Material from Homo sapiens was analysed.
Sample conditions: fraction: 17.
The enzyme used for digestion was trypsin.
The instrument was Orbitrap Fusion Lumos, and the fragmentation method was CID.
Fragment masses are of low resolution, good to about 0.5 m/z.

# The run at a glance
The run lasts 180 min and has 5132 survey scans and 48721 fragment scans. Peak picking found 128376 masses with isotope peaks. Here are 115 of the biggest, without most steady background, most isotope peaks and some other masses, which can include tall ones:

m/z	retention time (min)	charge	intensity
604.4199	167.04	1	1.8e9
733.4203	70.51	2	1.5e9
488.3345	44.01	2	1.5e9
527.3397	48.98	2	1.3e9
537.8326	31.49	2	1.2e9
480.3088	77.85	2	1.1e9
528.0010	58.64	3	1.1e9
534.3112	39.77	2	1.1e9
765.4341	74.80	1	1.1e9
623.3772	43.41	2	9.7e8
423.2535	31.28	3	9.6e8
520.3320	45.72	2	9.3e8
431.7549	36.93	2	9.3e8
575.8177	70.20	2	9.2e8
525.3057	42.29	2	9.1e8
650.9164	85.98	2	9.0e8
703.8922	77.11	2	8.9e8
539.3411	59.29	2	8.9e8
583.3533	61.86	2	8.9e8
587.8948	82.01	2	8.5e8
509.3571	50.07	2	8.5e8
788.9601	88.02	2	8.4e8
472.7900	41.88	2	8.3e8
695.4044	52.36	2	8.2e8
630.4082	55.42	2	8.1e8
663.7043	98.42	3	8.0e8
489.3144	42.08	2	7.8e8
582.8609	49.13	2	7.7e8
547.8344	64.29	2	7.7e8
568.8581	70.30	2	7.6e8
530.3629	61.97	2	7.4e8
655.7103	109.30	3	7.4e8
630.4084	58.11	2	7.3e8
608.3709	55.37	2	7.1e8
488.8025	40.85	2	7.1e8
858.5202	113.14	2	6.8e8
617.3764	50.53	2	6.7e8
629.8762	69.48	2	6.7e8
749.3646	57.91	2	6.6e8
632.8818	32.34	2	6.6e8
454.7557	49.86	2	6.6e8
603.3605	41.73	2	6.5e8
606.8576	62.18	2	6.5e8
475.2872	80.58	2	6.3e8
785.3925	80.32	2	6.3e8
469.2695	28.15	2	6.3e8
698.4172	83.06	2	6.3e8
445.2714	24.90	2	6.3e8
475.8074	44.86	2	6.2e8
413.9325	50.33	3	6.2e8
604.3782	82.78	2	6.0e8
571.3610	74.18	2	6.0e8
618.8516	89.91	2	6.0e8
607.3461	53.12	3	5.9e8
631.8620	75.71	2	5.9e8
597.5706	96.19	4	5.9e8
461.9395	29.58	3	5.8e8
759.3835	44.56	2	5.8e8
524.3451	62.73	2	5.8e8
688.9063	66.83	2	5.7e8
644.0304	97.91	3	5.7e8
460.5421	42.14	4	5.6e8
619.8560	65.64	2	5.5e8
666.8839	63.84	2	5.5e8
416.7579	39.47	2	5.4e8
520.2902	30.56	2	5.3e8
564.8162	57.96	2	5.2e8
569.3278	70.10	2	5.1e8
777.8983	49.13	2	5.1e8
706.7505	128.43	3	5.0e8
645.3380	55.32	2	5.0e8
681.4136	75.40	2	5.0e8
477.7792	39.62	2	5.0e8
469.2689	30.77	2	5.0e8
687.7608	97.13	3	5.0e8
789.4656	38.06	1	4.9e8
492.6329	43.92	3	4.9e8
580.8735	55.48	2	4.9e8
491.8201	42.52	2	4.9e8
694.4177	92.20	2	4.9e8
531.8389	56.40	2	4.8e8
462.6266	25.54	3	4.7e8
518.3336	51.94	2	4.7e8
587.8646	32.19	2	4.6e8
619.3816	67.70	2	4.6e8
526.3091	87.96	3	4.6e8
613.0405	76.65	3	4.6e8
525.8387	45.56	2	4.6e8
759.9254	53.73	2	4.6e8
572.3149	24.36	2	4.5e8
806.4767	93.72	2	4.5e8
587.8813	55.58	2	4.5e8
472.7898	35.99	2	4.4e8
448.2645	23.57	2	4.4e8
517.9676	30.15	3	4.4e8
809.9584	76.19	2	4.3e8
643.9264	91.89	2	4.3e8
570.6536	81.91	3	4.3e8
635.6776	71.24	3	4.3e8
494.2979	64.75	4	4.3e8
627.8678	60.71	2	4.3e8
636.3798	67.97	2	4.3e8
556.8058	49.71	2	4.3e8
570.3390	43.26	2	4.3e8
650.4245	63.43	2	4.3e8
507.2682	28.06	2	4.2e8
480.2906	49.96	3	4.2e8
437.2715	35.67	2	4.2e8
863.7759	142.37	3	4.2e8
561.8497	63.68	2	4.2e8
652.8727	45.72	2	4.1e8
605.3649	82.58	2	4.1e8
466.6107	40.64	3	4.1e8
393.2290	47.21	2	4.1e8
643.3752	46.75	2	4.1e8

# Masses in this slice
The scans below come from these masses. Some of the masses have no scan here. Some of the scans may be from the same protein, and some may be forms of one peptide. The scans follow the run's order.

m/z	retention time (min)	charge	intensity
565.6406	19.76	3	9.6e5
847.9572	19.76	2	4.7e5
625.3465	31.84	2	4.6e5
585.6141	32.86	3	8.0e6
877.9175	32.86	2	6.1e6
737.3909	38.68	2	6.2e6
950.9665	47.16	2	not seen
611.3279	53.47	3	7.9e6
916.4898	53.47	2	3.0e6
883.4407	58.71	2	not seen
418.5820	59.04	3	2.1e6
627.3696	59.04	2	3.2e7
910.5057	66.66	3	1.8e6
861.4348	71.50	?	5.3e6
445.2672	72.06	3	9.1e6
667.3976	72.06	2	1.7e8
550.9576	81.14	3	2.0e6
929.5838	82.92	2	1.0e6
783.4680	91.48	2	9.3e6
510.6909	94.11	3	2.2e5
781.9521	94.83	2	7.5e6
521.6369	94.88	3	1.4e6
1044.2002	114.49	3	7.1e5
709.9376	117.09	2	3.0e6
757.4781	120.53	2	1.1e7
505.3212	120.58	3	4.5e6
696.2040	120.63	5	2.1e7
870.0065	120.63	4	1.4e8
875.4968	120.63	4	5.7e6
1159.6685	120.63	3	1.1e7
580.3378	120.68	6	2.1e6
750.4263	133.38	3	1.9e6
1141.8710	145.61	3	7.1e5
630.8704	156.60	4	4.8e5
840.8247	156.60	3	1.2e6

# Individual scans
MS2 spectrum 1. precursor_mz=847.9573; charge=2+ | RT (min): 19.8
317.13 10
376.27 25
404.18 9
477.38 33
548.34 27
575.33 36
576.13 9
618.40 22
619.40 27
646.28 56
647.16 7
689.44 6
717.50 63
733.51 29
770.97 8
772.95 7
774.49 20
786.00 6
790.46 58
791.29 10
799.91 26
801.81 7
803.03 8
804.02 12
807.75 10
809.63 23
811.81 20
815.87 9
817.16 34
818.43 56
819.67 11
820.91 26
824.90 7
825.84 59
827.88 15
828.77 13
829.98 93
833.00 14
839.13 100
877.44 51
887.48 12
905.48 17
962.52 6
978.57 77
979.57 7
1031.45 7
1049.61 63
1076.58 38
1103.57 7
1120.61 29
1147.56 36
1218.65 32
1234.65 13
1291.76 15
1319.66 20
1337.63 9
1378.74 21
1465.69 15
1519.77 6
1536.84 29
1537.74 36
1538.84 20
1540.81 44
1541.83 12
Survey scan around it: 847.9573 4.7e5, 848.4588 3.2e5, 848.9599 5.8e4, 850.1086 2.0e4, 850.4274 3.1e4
Annotation: 477.38 y2, 548.34 y3, 619.40 y4, 733.51 y5, 790.46 y6, 877.44 y7, 978.57 y8, 1049.61 y9, 1120.61 y10, 1234.65 y11, 1291.76 y12, 1378.74 y13, 317.13 b1, 404.18 b2, 575.33 b4, 646.28 b5, 717.50 b6, 818.43 b7, 905.48 b8, 962.52 b9, 1076.58 b10, 1147.56 b11, 1218.65 b12, 1319.66 b13, 1031.45 y9-H2O, 1103.57 y10-NH3, 887.48 b8-H2O, 618.40 a5, 689.44 a6, 376.27 y1 or a2, 839.13 prec-H2O^2, 576.13 b4 13C, 647.16 b5 13C, 791.29 y6 13C, 979.57 y8 13C
Ranked matches:
#1 [+229.1629]-SSGNAATSGNAATK[+229.1629] [99%]

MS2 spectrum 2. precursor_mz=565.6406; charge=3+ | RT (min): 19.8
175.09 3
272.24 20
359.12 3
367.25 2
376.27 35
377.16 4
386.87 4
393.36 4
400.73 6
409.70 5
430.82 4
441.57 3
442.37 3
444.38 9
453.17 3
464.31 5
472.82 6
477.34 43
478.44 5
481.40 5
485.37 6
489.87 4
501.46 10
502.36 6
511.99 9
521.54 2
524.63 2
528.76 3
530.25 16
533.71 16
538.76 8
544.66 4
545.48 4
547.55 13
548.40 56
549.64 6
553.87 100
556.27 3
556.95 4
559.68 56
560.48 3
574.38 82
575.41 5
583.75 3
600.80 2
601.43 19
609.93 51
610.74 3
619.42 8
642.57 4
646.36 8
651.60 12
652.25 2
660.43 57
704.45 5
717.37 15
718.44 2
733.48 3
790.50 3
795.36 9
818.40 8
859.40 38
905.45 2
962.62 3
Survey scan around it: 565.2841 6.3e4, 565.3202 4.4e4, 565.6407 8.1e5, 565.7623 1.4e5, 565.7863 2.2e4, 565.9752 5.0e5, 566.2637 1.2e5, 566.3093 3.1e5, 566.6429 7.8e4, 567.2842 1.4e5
The same neutral mass as scan 1, at another charge and at about the same time. Shared peaks include scan 1's b7, b8, b9, y2, y3, y4, y5 and y6.
Annotation: 376.27 y1, 477.34 y2, 548.40 y3, 619.42 y4, 733.48 y5, 367.25 y5^2, 790.50 y6, 489.87 y8^2, 717.37 b6, 818.40 b7, 409.70 b7^2, 905.45 b8, 962.62 b9, 538.76 b10^2, 574.38 b11^2, 609.93 b12^2, 660.43 b13^2, 601.43 y4-H2O, 444.38 b8-H2O^2, 651.60 b13-H2O^2, 559.68 prec-H2O^3, 377.16 y1 13C, 478.44 y2 13C, 718.44 b6 13C
Ranked matches:
#1 [+229.1629]-SSGNAATSGNAATK[+229.1629] [99%]

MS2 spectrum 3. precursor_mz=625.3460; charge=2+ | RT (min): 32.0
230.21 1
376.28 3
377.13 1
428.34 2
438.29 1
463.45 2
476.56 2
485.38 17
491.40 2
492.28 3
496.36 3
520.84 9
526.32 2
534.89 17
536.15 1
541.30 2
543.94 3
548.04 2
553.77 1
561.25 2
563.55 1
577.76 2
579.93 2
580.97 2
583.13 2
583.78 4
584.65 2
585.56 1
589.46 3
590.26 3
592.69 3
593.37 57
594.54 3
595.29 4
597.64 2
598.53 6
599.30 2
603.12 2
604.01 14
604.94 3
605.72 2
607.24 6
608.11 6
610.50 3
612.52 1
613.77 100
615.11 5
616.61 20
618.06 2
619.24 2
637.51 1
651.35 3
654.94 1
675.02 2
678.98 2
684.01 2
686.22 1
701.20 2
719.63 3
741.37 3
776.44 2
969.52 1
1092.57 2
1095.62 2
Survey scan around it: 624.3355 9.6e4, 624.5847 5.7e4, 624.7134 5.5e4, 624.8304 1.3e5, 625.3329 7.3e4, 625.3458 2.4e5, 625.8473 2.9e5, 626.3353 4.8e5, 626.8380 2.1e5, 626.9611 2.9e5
Annotation: no ion series assigned
Ranked matches: unidentified

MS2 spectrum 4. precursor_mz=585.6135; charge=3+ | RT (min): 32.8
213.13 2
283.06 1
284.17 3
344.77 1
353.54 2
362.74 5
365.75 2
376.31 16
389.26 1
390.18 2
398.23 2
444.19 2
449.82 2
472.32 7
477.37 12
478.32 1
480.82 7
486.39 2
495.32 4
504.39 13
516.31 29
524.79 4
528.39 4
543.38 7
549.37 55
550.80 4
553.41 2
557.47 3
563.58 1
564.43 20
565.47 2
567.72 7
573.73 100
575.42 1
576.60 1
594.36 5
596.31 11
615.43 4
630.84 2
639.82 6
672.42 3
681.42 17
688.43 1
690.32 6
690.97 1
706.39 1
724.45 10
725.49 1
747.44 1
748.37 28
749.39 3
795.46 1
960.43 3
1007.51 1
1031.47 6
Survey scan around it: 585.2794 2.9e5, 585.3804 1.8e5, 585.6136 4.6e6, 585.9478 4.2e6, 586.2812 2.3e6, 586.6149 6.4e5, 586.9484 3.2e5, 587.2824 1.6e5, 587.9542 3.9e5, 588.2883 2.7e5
Annotation: 376.31 y1, 477.37 y2, 564.43 y3, 724.45 y4, 362.74 y4^2, 795.46 y5, 1007.51 y7, 504.39 y7^2, 390.18 b1, 748.37 b4, 960.43 b6, 480.82 b6^2, 1031.47 b7, 516.31 b7^2, 596.31 b8^2, 639.82 b9^2, 690.32 b10^2, 495.32 y7-H2O^2, 681.42 b10-H2O^2, 478.32 y2 13C, 565.47 y3 13C, 725.49 y4 13C, 749.39 b4 13C
Ranked matches:
#1 [+229.1629]-C[+57.0215]PTC[+57.0215]PDAC[+57.0215]STK[+229.1629] [99%]

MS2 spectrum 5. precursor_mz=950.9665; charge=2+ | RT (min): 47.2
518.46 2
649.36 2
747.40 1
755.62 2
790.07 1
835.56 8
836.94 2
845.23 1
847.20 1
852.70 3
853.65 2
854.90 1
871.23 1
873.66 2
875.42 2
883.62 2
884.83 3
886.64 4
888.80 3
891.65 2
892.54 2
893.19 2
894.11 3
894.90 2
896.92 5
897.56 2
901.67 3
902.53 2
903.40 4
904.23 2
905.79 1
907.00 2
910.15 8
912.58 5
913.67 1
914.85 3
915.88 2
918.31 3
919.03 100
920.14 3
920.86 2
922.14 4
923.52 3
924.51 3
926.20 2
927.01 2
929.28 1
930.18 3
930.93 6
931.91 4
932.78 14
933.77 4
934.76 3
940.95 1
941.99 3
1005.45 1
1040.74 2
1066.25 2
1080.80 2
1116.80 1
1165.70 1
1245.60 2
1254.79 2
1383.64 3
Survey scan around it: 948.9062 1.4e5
Annotation: 924.51 b8, 1383.64 b13, 941.99 prec-H2O^2
Ranked matches:
#1 [+229.1629]-GASFGSTSVSGSEPVM[+15.9949]R [90%]

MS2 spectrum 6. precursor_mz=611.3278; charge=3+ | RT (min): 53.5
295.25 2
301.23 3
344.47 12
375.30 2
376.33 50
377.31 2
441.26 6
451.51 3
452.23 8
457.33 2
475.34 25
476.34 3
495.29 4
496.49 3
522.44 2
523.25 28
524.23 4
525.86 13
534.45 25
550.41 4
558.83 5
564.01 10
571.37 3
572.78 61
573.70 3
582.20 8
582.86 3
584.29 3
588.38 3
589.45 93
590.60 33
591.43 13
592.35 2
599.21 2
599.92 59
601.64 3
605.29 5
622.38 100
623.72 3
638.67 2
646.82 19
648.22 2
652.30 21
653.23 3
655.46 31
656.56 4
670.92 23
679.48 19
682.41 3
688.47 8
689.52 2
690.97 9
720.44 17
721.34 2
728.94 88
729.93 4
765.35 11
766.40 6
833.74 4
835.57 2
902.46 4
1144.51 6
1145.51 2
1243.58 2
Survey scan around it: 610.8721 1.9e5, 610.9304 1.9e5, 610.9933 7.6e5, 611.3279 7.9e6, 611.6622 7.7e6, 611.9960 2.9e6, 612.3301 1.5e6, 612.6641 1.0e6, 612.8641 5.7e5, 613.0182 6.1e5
Annotation: 376.33 y1, 475.34 y2, 589.45 y3, 688.47 y4, 534.45 y7^2, 655.46 y9^2, 690.97 y10^2, 301.23 b1, 452.23 b2, 523.25 b3, 652.30 b4, 765.35 b5, 902.46 b6, 1144.51 b8, 572.78 b8^2, 1243.58 b9, 622.38 b9^2, 679.48 b10^2, 728.94 b11^2, 571.37 y3-H2O, 564.01 b8-H2O^2, 495.29 a3, 646.82 y9-NH3^2 or y9-H2O^2, 377.31 y1 13C, 476.34 y2 13C, 524.23 b3 13C, 590.60 y3 13C, 653.23 b4 13C, 689.52 y4 13C, 1145.51 b8 13C
Ranked matches:
#1 [+229.1629]-AC[+47.9847]AELHQNVNVK[+229.1629] [90%]

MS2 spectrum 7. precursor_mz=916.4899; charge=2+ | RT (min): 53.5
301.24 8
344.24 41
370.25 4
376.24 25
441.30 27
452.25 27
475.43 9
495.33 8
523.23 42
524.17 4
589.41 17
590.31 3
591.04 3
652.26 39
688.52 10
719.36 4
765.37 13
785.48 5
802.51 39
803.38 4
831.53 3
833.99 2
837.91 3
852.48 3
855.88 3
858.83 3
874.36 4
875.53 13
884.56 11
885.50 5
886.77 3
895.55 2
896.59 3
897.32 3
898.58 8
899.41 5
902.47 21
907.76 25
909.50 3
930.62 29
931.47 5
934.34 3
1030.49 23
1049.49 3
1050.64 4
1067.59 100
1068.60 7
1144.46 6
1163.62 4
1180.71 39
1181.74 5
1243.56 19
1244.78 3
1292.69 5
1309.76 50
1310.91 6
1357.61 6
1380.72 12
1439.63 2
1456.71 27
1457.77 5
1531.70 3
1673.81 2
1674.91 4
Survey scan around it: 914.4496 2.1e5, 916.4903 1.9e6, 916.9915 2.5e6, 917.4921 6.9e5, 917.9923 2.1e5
The same neutral mass as scan 6, at another charge and at about the same time. The peaks in common include that scan's b5, b6, b8, b9, y1, y2, y3 and y4.
Annotation: 376.24 y1, 475.43 y2, 589.41 y3, 688.52 y4, 802.51 y5, 930.62 y6, 1067.59 y7, 1180.71 y8, 591.04 y8^2, 1309.76 y9, 1380.72 y10, 1531.70 y11, 301.24 b1, 452.25 b2, 523.23 b3, 652.26 b4, 765.37 b5, 902.47 b6, 1030.49 b7, 1144.46 b8, 1243.56 b9, 1357.61 b10, 1456.71 b11, 785.48 y5-NH3, 1050.64 y7-NH3, 1163.62 y8-NH3, 1292.69 y9-NH3, 884.56 b6-H2O, 1439.63 b11-NH3, 495.33 a3, 874.36 a6, 907.76 prec-H2O^2, 524.17 b3 13C, 590.31 y3 13C, 803.38 y5 13C, 885.50 b6-H2O 13C, 931.47 y6 13C, 1068.60 y7 13C, 1181.74 y8 13C, 1310.91 y9 13C, 1457.77 b11 13C
Ranked matches:
#1 [+229.1629]-AC[+47.9847]AELHQNVNVK[+229.1629] [90%]

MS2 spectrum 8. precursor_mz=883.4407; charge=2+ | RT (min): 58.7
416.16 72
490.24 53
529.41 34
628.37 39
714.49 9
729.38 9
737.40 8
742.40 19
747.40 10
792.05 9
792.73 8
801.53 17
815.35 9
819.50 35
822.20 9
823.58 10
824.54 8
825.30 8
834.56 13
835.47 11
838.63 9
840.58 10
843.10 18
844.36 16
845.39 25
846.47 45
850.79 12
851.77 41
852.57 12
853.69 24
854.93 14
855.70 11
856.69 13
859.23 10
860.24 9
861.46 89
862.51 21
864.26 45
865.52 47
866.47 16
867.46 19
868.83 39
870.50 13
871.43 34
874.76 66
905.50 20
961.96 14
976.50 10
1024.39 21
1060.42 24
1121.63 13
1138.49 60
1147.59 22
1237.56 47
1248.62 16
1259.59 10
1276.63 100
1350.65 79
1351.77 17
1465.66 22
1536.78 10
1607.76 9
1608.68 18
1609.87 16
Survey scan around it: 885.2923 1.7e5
Annotation: 490.24 y4, 747.40 y6, 861.46 y7, 1024.39 y8, 1138.49 y9, 1237.56 y10, 1350.65 y11, 1465.66 y12, 416.16 b2, 529.41 b3, 628.37 b4, 742.40 b5, 905.50 b6, 1147.59 b8, 1276.63 b9, 844.36 y7-NH3, 1259.59 b9-NH3, 714.49 a5, 1248.62 a9, 874.76 prec-H2O^2, 862.51 y7 13C, 1351.77 y11 13C
Ranked matches:
#1 [+229.1629]-ADIVNYNQEPMSR [99%]

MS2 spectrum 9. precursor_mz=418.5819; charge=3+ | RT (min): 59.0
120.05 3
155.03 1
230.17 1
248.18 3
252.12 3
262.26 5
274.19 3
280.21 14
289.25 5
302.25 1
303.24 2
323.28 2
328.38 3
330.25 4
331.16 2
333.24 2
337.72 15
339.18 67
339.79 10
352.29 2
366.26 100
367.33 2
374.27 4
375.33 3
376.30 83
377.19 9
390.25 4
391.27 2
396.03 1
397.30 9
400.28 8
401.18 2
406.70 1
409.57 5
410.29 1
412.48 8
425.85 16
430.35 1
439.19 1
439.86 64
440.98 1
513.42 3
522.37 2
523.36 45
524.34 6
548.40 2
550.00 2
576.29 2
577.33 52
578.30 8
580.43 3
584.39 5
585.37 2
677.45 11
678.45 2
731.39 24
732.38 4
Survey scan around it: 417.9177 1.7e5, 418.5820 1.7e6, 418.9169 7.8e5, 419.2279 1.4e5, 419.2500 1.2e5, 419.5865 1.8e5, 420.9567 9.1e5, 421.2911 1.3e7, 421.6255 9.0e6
Annotation: 376.30 y1, 523.36 y2, 262.26 y2^2, 580.43 y3, 677.45 y4, 339.18 y4^2, 577.33 b3, 337.72 b4^2, 731.39 b5, 366.26 b5^2, 439.86 b6^2, 120.05 imm(F), 377.19 y1 13C, 524.34 y2 13C, 578.30 b3 13C, 678.45 y4 13C, 732.38 b5 13C
Ranked matches:
#1 [+229.1629]-ISM[+15.9949]PGFK[+229.1629] [99%]

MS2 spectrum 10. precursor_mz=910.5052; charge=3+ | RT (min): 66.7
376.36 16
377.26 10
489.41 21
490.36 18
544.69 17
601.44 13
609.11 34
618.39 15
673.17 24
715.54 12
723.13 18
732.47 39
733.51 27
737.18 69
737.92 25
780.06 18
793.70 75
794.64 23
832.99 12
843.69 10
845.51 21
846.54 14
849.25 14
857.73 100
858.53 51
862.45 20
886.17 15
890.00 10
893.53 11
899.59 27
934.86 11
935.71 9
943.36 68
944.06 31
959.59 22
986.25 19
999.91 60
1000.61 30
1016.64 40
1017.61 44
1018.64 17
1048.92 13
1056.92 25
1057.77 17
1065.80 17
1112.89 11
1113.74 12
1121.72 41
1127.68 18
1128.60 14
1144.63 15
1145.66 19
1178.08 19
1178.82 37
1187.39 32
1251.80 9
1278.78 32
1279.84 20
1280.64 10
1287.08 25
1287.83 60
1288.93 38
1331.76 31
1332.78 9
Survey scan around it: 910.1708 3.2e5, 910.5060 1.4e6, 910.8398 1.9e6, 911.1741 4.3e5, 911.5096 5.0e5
Annotation: 376.36 y1, 489.41 y2, 618.39 y3, 732.47 y4, 845.51 y5, 959.59 y6, 1016.64 y7, 1144.63 y8, 609.11 b6^2, 673.17 b7^2, 737.18 b8^2, 793.70 b9^2, 857.73 b10^2, 886.17 b11^2, 943.36 b12^2, 999.91 b13^2, 601.44 b3 or y3-NH3, 846.54 y5 13C
Ranked matches:
#1 [+229.1629]-QNEK[+229.1629]EEQQLQGNINELK[+229.1629] [99%]

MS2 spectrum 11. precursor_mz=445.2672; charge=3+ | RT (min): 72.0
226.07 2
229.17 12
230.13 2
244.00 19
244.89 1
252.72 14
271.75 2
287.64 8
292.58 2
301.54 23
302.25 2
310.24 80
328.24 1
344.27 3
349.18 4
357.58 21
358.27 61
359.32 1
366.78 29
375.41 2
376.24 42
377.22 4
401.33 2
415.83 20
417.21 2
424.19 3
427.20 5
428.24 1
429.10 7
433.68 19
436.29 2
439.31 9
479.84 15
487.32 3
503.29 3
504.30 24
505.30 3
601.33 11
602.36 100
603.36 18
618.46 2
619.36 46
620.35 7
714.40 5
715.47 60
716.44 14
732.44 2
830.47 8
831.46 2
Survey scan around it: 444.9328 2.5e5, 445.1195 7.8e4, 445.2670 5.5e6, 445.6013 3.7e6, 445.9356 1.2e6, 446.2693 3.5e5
Annotation: 376.24 y1, 504.30 y2, 252.72 y2^2, 619.36 y3, 310.24 y3^2, 732.44 y4, 366.78 y4^2, 503.29 b2, 602.36 b3, 715.47 b4, 830.47 b5, 415.83 b5^2, 479.84 b6^2, 487.32 y2-NH3, 601.33 y3-H2O, 714.40 y4-H2O, 349.18 b4-H2O^2, 358.27 b4^2 or y1-H2O, 439.31 prec-H2O^3, 377.22 y1 13C, 505.30 y2 13C, 603.36 b3 13C, 620.35 y3 13C, 716.44 b4 13C
Ranked matches:
#1 [+229.1629]-SWVIDQK[+229.1629] [99%]

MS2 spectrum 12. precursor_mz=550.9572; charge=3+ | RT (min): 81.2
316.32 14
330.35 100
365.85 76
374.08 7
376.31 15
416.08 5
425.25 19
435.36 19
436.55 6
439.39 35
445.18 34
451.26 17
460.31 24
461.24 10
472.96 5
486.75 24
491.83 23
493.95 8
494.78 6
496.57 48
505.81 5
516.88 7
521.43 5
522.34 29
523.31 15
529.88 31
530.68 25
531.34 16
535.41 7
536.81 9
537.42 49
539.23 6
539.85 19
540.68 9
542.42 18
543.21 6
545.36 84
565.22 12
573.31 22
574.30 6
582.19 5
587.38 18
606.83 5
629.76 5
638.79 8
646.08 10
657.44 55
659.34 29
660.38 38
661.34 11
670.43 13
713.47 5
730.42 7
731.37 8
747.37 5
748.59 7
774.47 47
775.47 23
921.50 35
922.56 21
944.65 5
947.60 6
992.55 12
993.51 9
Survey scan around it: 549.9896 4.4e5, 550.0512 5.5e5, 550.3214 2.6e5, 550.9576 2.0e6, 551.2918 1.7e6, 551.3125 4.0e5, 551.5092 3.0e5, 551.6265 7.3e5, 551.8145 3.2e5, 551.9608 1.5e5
Annotation: 460.31 y3, 573.31 y4, 660.38 y5, 774.47 y6, 921.50 y7, 992.55 y8, 565.22 y9^2, 629.76 y10^2, 522.34 b2, 659.34 b3, 330.35 b3^2, 730.42 b4, 365.85 b4^2, 439.39 b5^2, 539.85 b7^2, 646.08 b9^2, 587.38 b8-H2O^2, 496.57 b6^2 or y8^2, 545.36 prec-H2O^3, 574.30 y4 13C, 661.34 y5 13C, 775.47 y6 13C, 922.56 y7 13C, 993.51 y8 13C
Ranked matches:
#1 [+229.1629]-YEHAFNSIVWR [99%]

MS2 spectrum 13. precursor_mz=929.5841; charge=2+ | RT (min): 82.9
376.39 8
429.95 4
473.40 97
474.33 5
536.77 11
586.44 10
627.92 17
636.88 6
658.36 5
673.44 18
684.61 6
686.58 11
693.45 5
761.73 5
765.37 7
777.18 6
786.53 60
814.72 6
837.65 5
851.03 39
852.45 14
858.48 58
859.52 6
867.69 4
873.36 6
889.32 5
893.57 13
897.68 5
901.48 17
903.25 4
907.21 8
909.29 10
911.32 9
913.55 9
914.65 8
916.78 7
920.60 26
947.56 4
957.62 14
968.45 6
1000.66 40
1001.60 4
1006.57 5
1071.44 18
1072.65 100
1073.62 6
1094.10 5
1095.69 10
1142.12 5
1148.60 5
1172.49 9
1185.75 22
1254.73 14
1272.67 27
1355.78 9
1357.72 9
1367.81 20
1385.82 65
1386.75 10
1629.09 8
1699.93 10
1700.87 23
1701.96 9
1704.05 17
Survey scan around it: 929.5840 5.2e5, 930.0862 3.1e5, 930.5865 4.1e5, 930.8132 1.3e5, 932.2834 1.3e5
Annotation: 376.39 y1, 473.40 y2, 586.44 y3, 673.44 y4, 786.53 y5, 901.48 y6, 1000.66 y7, 686.58 b2, 858.48 b4, 957.62 b5, 1072.65 b6, 536.77 b6^2, 1185.75 b7, 1272.67 b8, 636.88 b8^2, 1385.82 b9, 693.45 b9^2, 1254.73 b8-H2O, 1367.81 b9-H2O, 658.36 a2, 920.60 prec-H2O^2, 474.33 y2 13C, 859.52 b4 13C, 1001.60 y7 13C, 1073.62 b6 13C, 1386.75 b9 13C
Ranked matches:
#1 [+229.1629]-VK[+229.1629]GDVDISLPK[+229.1629] [99%]

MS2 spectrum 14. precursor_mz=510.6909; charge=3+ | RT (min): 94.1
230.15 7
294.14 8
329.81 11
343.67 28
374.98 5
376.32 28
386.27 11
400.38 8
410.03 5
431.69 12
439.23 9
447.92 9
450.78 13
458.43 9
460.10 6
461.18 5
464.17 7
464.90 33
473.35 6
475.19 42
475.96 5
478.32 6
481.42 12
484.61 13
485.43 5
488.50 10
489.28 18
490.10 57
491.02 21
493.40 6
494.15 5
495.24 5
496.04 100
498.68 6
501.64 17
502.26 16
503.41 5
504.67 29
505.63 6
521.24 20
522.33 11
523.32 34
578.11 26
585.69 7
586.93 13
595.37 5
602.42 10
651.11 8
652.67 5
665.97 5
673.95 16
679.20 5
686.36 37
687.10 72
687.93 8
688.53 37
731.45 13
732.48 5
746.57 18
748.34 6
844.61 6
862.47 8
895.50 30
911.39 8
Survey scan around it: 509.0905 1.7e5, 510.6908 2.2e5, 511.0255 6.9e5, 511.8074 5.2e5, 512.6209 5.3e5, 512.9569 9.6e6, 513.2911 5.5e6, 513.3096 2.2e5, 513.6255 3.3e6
Annotation: 376.32 y1, 489.28 y2, 602.42 y3, 731.45 y4, 844.61 y5, 294.14 b1^2, 686.36 b2, 343.67 b2^2, 400.38 b3^2, 464.90 b4^2, 521.24 b5^2, 578.11 b6^2, 504.67 prec-H2O^3, 732.48 y4 13C
Ranked matches:
#1 [+229.1629]-K[+229.1629]VLELLK[+229.1629] [99%]

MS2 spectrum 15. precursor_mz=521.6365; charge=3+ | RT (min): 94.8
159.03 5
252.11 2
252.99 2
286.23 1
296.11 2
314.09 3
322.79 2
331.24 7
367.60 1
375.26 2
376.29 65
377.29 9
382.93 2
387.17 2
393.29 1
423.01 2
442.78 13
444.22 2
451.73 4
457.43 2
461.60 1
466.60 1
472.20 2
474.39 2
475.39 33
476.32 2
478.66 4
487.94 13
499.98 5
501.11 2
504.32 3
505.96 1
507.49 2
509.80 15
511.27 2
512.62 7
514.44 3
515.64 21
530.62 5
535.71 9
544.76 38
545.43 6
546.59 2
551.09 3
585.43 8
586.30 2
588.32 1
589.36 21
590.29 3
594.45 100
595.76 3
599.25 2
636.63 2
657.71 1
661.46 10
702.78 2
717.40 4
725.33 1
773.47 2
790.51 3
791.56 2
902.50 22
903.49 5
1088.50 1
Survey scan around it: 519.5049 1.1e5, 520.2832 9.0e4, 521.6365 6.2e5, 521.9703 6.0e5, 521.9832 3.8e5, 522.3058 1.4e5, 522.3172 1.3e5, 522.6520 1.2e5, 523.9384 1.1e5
Annotation: 376.29 y1, 475.39 y2, 661.46 y3, 331.24 y3^2, 790.51 y4, 487.94 y6^2, 589.36 b3, 773.47 b5, 902.50 b6, 451.73 b6^2, 544.76 b7^2, 594.45 b8^2, 457.43 y2-H2O, 442.78 b6-H2O^2, 535.71 b7-H2O^2, 585.43 b8-H2O^2, 515.64 prec-H2O^3, 159.03 imm(W), 377.29 y1 13C, 476.32 y2 13C, 590.29 b3 13C, 791.56 y4 13C, 903.49 b6 13C
Ranked matches:
#1 [+229.1629]-YPVPSEWVK[+229.1629] [99%]

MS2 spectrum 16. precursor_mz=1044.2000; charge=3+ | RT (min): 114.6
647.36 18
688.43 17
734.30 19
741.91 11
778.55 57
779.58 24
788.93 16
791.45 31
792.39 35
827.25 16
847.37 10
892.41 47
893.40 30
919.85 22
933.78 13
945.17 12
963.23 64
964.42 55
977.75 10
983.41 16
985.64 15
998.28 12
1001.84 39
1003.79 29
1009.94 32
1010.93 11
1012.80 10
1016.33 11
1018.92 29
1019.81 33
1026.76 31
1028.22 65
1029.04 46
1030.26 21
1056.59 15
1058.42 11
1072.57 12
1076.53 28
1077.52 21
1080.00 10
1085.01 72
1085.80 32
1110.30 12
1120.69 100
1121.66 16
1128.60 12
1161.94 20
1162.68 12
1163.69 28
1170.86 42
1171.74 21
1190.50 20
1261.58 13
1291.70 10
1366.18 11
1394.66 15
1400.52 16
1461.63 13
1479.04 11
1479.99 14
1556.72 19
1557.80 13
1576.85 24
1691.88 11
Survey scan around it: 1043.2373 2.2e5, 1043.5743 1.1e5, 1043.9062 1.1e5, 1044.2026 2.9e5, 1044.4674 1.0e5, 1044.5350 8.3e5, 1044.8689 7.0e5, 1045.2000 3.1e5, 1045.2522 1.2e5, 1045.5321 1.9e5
Annotation: 734.30 y7, 791.45 y8, 892.41 y9, 963.23 y10, 1076.53 y11, 647.36 b11^2, 778.55 b13^2, 827.25 b14^2, 1028.22 b18^2, 1085.01 b19^2, 1170.86 b21^2, 1479.04 b28^2, 1058.42 y11-H2O, 893.40 y9 13C, 1077.52 y11 13C
Ranked matches:
#1 [+229.1629]-AIHTAPVATMAFDPTSTLLATGGC[+57.0215]DGAVR [90%]

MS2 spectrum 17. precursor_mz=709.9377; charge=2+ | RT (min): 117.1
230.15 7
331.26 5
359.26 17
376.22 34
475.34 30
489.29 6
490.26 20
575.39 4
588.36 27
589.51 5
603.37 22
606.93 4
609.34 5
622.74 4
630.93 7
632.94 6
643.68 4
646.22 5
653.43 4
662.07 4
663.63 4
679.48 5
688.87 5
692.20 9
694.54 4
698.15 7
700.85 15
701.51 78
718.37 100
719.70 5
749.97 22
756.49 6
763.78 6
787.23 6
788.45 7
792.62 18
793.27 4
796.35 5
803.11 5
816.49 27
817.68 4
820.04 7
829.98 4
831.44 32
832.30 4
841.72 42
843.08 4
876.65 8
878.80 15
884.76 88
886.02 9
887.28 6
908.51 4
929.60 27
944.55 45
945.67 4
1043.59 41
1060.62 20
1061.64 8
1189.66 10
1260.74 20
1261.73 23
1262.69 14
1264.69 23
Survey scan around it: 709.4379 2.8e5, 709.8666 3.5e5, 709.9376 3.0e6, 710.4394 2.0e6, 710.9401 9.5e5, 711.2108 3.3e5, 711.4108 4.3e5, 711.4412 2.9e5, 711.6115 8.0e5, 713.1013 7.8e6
Annotation: 376.22 y1, 475.34 y2, 588.36 y3, 701.51 y4, 816.49 y5, 929.60 y6, 1060.62 y7, 490.26 b2, 603.37 b3, 718.37 b4, 831.44 b5, 944.55 b6, 1043.59 b7, 331.26 a1, 575.39 a3, 359.26 b1 or y1-NH3, 700.85 prec-H2O^2, 589.51 y3 13C, 817.68 y5 13C, 832.30 b5 13C, 945.67 b6 13C, 1061.64 y7 13C
Ranked matches:
#1 [+229.1629]-EMLDILVK[+229.1629] [99%]

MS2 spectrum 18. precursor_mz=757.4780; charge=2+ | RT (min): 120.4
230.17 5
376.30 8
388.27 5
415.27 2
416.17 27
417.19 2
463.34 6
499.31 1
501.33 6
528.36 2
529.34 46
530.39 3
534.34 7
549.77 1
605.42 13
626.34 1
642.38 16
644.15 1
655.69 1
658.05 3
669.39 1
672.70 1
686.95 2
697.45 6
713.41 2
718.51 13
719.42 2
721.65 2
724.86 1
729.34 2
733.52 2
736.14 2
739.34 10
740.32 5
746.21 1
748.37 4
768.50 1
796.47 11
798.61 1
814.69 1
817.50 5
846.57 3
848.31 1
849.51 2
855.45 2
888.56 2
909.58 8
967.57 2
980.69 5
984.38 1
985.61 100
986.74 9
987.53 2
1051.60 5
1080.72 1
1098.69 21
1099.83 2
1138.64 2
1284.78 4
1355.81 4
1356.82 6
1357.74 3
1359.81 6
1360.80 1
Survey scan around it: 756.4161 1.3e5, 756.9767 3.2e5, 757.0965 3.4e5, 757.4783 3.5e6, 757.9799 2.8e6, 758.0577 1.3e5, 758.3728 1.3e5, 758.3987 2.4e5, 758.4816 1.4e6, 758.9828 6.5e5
Annotation: 376.30 y1, 463.34 y2, 534.34 y3, 605.42 y4, 718.51 y5, 817.50 y6, 888.56 y7, 985.61 y8, 1098.69 y9, 416.17 b1, 529.34 b2, 697.45 b4, 796.47 b5, 909.58 b6, 980.69 b7, 1051.60 b8, 1138.64 b9, 967.57 y8-H2O, 388.27 a1, 501.33 a2, 417.19 b1 13C, 530.39 b2 13C, 719.42 y5 13C, 986.74 y8 13C, 1099.83 y9 13C
Ranked matches:
#1 [+229.1629]-WLPAVIAASK[+229.1629] [99%]

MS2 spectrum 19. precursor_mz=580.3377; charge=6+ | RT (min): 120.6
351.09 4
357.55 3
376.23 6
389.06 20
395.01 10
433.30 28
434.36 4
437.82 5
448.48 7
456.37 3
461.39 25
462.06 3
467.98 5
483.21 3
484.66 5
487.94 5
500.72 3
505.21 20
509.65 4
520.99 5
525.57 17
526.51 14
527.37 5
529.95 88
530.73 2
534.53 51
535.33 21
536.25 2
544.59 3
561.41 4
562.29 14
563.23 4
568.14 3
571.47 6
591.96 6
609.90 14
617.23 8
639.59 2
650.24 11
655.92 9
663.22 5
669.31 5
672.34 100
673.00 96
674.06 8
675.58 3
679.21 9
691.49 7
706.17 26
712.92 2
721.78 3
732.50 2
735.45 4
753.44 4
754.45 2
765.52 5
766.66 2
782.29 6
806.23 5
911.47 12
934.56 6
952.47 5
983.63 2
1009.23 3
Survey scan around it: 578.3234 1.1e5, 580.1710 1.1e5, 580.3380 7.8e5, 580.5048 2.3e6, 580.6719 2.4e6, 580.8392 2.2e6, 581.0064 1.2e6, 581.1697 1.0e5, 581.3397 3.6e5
Annotation: 376.23 y1, 433.30 y2, 562.29 y3, 732.50 y5, 672.34 y11^2, 655.92 b9^2, 434.36 y2 13C, 563.23 y3 13C
Ranked matches:
#1 [+229.1629]-GGK[+229.1629]PGLTIQAPQLEVSVPSANIEGLEGK[+229.1629] [99%]

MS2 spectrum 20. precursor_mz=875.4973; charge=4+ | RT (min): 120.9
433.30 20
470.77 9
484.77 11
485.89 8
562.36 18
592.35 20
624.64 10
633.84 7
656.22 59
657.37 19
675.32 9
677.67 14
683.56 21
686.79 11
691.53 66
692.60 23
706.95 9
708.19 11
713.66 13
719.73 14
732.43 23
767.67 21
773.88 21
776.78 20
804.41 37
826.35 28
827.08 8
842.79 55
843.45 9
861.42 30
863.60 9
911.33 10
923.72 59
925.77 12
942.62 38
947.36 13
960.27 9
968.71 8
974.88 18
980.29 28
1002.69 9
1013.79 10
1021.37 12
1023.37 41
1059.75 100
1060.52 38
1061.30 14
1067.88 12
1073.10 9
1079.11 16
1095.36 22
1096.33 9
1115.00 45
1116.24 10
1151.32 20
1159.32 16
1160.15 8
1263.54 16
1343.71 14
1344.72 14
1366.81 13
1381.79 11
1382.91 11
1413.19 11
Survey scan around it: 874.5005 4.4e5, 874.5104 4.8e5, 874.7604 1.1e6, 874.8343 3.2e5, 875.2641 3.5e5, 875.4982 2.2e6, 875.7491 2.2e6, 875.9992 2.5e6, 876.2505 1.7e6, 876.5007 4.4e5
Annotation: no ion series assigned
Ranked matches: unknown

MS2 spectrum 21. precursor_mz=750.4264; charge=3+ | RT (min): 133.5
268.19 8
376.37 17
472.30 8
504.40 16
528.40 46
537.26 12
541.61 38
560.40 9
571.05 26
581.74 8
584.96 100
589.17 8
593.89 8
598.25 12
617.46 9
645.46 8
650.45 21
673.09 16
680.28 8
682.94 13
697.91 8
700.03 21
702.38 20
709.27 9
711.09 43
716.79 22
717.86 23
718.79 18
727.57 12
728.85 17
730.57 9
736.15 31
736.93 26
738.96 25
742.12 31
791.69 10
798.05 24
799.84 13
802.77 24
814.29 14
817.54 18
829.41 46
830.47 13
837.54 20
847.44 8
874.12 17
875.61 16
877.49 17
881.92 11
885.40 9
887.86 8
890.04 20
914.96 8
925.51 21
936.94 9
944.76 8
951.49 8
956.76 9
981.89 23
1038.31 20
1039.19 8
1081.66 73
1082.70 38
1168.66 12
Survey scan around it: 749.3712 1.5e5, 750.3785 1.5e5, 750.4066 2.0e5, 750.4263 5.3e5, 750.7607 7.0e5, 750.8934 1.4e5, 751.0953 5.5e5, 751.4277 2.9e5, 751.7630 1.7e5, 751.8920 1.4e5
Annotation: 472.30 y4, 814.29 y7, 885.40 y8, 1081.66 y10, 541.61 y10^2, 598.25 y11^2, 711.09 y13^2, 268.19 b3^2, 829.41 b5, 528.40 b7^2, 1168.66 b8, 584.96 b8^2, 682.94 b10^2, 981.89 b16^2, 1038.31 b17^2, 830.47 b5 13C, 1082.70 y10 13C
Ranked matches:
#1 [+229.1629]-HAPFFPELPVADQVALLR [99%]

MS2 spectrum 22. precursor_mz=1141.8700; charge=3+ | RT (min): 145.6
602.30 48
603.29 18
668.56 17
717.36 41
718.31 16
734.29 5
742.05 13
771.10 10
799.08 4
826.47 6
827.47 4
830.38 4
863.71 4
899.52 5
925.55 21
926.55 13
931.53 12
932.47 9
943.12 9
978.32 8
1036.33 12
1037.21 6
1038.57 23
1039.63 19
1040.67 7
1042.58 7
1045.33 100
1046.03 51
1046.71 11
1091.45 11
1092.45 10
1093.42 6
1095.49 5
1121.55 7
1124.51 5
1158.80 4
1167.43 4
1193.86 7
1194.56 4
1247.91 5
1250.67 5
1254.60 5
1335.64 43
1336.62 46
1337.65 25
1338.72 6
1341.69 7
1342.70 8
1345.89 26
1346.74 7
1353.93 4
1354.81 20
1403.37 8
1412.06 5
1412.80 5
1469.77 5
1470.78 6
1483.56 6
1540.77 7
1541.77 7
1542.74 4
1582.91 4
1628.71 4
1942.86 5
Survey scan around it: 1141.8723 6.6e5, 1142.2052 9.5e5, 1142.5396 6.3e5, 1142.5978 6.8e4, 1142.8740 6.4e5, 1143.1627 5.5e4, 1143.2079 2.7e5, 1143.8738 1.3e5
Annotation: 602.30 y5, 717.36 y6, 830.38 y7, 931.53 y8, 1091.45 y9, 1335.64 y11, 668.56 y11^2, 742.05 y12^2, 799.08 y13^2, 863.71 y14^2, 978.32 y17^2, 826.47 b5, 925.55 b6, 1038.57 b7, 1254.60 b9, 1341.69 b10, 1469.77 b11, 1540.77 b12, 771.10 b12^2, 1045.33 b17^2, 1036.33 b17-H2O^2, 603.29 y5 13C, 718.31 y6 13C, 827.47 b5 13C, 926.55 b6 13C, 932.47 y8 13C, 1541.77 b12 13C
Ranked matches:
#1 [+229.1629]-STFFNVLTN[+0.9840]SQASAENFPFC[+57.0215]TIDPNESR [80%]
#2 [+229.1629]-STFFN[+0.9840]VLTNSQASAENFPFC[+57.0215]TIDPNESR [10%]
The doubt is over which residue is modified.

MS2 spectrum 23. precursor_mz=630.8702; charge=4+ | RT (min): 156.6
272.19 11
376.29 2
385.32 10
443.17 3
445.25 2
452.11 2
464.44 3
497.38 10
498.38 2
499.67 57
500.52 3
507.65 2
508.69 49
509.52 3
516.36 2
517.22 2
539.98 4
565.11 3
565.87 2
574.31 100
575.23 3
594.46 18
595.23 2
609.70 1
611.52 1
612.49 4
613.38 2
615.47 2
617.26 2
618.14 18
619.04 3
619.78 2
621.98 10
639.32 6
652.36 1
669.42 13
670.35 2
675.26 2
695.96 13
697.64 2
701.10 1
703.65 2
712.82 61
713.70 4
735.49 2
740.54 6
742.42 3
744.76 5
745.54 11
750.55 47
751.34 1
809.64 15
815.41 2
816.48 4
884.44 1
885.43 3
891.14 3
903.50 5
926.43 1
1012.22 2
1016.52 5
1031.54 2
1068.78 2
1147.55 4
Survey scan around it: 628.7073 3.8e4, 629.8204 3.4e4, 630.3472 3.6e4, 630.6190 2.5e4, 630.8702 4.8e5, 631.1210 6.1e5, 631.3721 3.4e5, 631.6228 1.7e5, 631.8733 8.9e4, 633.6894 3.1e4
Annotation: 272.19 y2, 385.32 y3, 612.49 y5, 669.42 y6, 903.50 y8, 516.36 y9^2, 695.96 b8^2, 745.54 b9^2, 809.64 b10^2, 891.14 b11^2, 1012.22 b14^2, 1068.78 b15^2, 594.46 y5-H2O, 670.35 y6 13C
Ranked matches:
#1 [+229.1629]-K[+229.1629]VADLYELVQYAGNIIPR [99%]

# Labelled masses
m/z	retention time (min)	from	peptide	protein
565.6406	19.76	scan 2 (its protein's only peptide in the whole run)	[+229.1629]-SSGNAATSGNAATK[+229.1629]	PAPOLA (rests on one peptide)
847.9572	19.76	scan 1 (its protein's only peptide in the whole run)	[+229.1629]-SSGNAATSGNAATK[+229.1629]	PAPOLA (rests on one peptide)
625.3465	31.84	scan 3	unknown	-
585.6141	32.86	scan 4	[+229.1629]-C[+57.0215]PTC[+57.0215]PDAC[+57.0215]STK[+229.1629]	ITGB5
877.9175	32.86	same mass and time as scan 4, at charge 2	[+229.1629]-C[+57.0215]PTC[+57.0215]PDAC[+57.0215]STK[+229.1629]	ITGB5
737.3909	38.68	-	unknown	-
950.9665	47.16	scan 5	[+229.1629]-GASFGSTSVSGSEPVM[+15.9949]R	STON2
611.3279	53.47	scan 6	[+229.1629]-AC[+47.9847]AELHQNVNVK[+229.1629]	VPS35
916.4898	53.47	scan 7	[+229.1629]-AC[+47.9847]AELHQNVNVK[+229.1629]	VPS35
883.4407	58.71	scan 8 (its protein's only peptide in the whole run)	[+229.1629]-ADIVNYNQEPMSR	RAB28 (rests on one peptide)
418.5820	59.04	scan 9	[+229.1629]-ISM[+15.9949]PGFK[+229.1629]	AHNAK
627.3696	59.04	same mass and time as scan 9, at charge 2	[+229.1629]-ISM[+15.9949]PGFK[+229.1629]	AHNAK
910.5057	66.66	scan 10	[+229.1629]-QNEK[+229.1629]EEQQLQGNINELK[+229.1629]	EEA1
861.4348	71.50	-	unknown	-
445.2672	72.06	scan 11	[+229.1629]-SWVIDQK[+229.1629]	OLA1
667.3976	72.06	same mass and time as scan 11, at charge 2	[+229.1629]-SWVIDQK[+229.1629]	OLA1
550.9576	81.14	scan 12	[+229.1629]-YEHAFNSIVWR	STON2
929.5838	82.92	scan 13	[+229.1629]-VK[+229.1629]GDVDISLPK[+229.1629]	AHNAK
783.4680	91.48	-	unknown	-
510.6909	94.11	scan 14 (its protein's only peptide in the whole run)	[+229.1629]-K[+229.1629]VLELLK[+229.1629]	DTX2 (rests on one peptide)
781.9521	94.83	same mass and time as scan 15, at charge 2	[+229.1629]-YPVPSEWVK[+229.1629]	STON2
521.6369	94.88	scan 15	[+229.1629]-YPVPSEWVK[+229.1629]	STON2
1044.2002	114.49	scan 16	[+229.1629]-AIHTAPVATMAFDPTSTLLATGGC[+57.0215]DGAVR	TBL3
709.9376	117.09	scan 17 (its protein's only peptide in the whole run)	[+229.1629]-EMLDILVK[+229.1629]	ARHGAP10 (rests on one peptide)
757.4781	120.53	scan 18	[+229.1629]-WLPAVIAASK[+229.1629]	ATG7
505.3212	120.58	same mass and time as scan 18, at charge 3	[+229.1629]-WLPAVIAASK[+229.1629]	ATG7
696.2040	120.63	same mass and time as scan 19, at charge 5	[+229.1629]-GGK[+229.1629]PGLTIQAPQLEVSVPSANIEGLEGK[+229.1629]	AHNAK
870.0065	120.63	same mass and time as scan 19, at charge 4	[+229.1629]-GGK[+229.1629]PGLTIQAPQLEVSVPSANIEGLEGK[+229.1629]	AHNAK
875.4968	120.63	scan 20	unknown	-
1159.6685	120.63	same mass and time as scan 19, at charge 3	[+229.1629]-GGK[+229.1629]PGLTIQAPQLEVSVPSANIEGLEGK[+229.1629]	AHNAK
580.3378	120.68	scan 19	[+229.1629]-GGK[+229.1629]PGLTIQAPQLEVSVPSANIEGLEGK[+229.1629]	AHNAK
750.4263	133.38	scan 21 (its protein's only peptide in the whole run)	[+229.1629]-HAPFFPELPVADQVALLR	NR2F6 (rests on one peptide)
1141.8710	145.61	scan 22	[+229.1629]-STFFNVLTN[+0.9840]SQASAENFPFC[+57.0215]TIDPNESR (site uncertain)	OLA1
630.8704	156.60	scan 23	[+229.1629]-K[+229.1629]VADLYELVQYAGNIIPR	VPS35
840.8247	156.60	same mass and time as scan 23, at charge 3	[+229.1629]-K[+229.1629]VADLYELVQYAGNIIPR	VPS35

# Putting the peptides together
- Scans 5, 12 and 15: 3 peptides of Stonin-2 (STON2, Q8WXE9). These scans cover residues 732-740, 760-776 and 784-794 of its 905 residues.
- Scans 6, 7 and 23: 2 peptides of Vacuolar protein sorting-associated protein 35 (VPS35, Q96QK1). These scans cover residues 90-107 and 285-296 of its 796 residues.
- Scans 9, 13 and 19: 3 peptides of Neuroblast differentiation-associated protein AHNAK (AHNAK, Q09666). These scans cover residues 342-369, 2774-2780 and 2977-2987 of its 5890 residues.
- Scans 11 and 22: 2 peptides of Obg-like ATPase 1 (OLA1, Q9NTK5). These scans cover residues 36-63 and 191-197 of its 396 residues.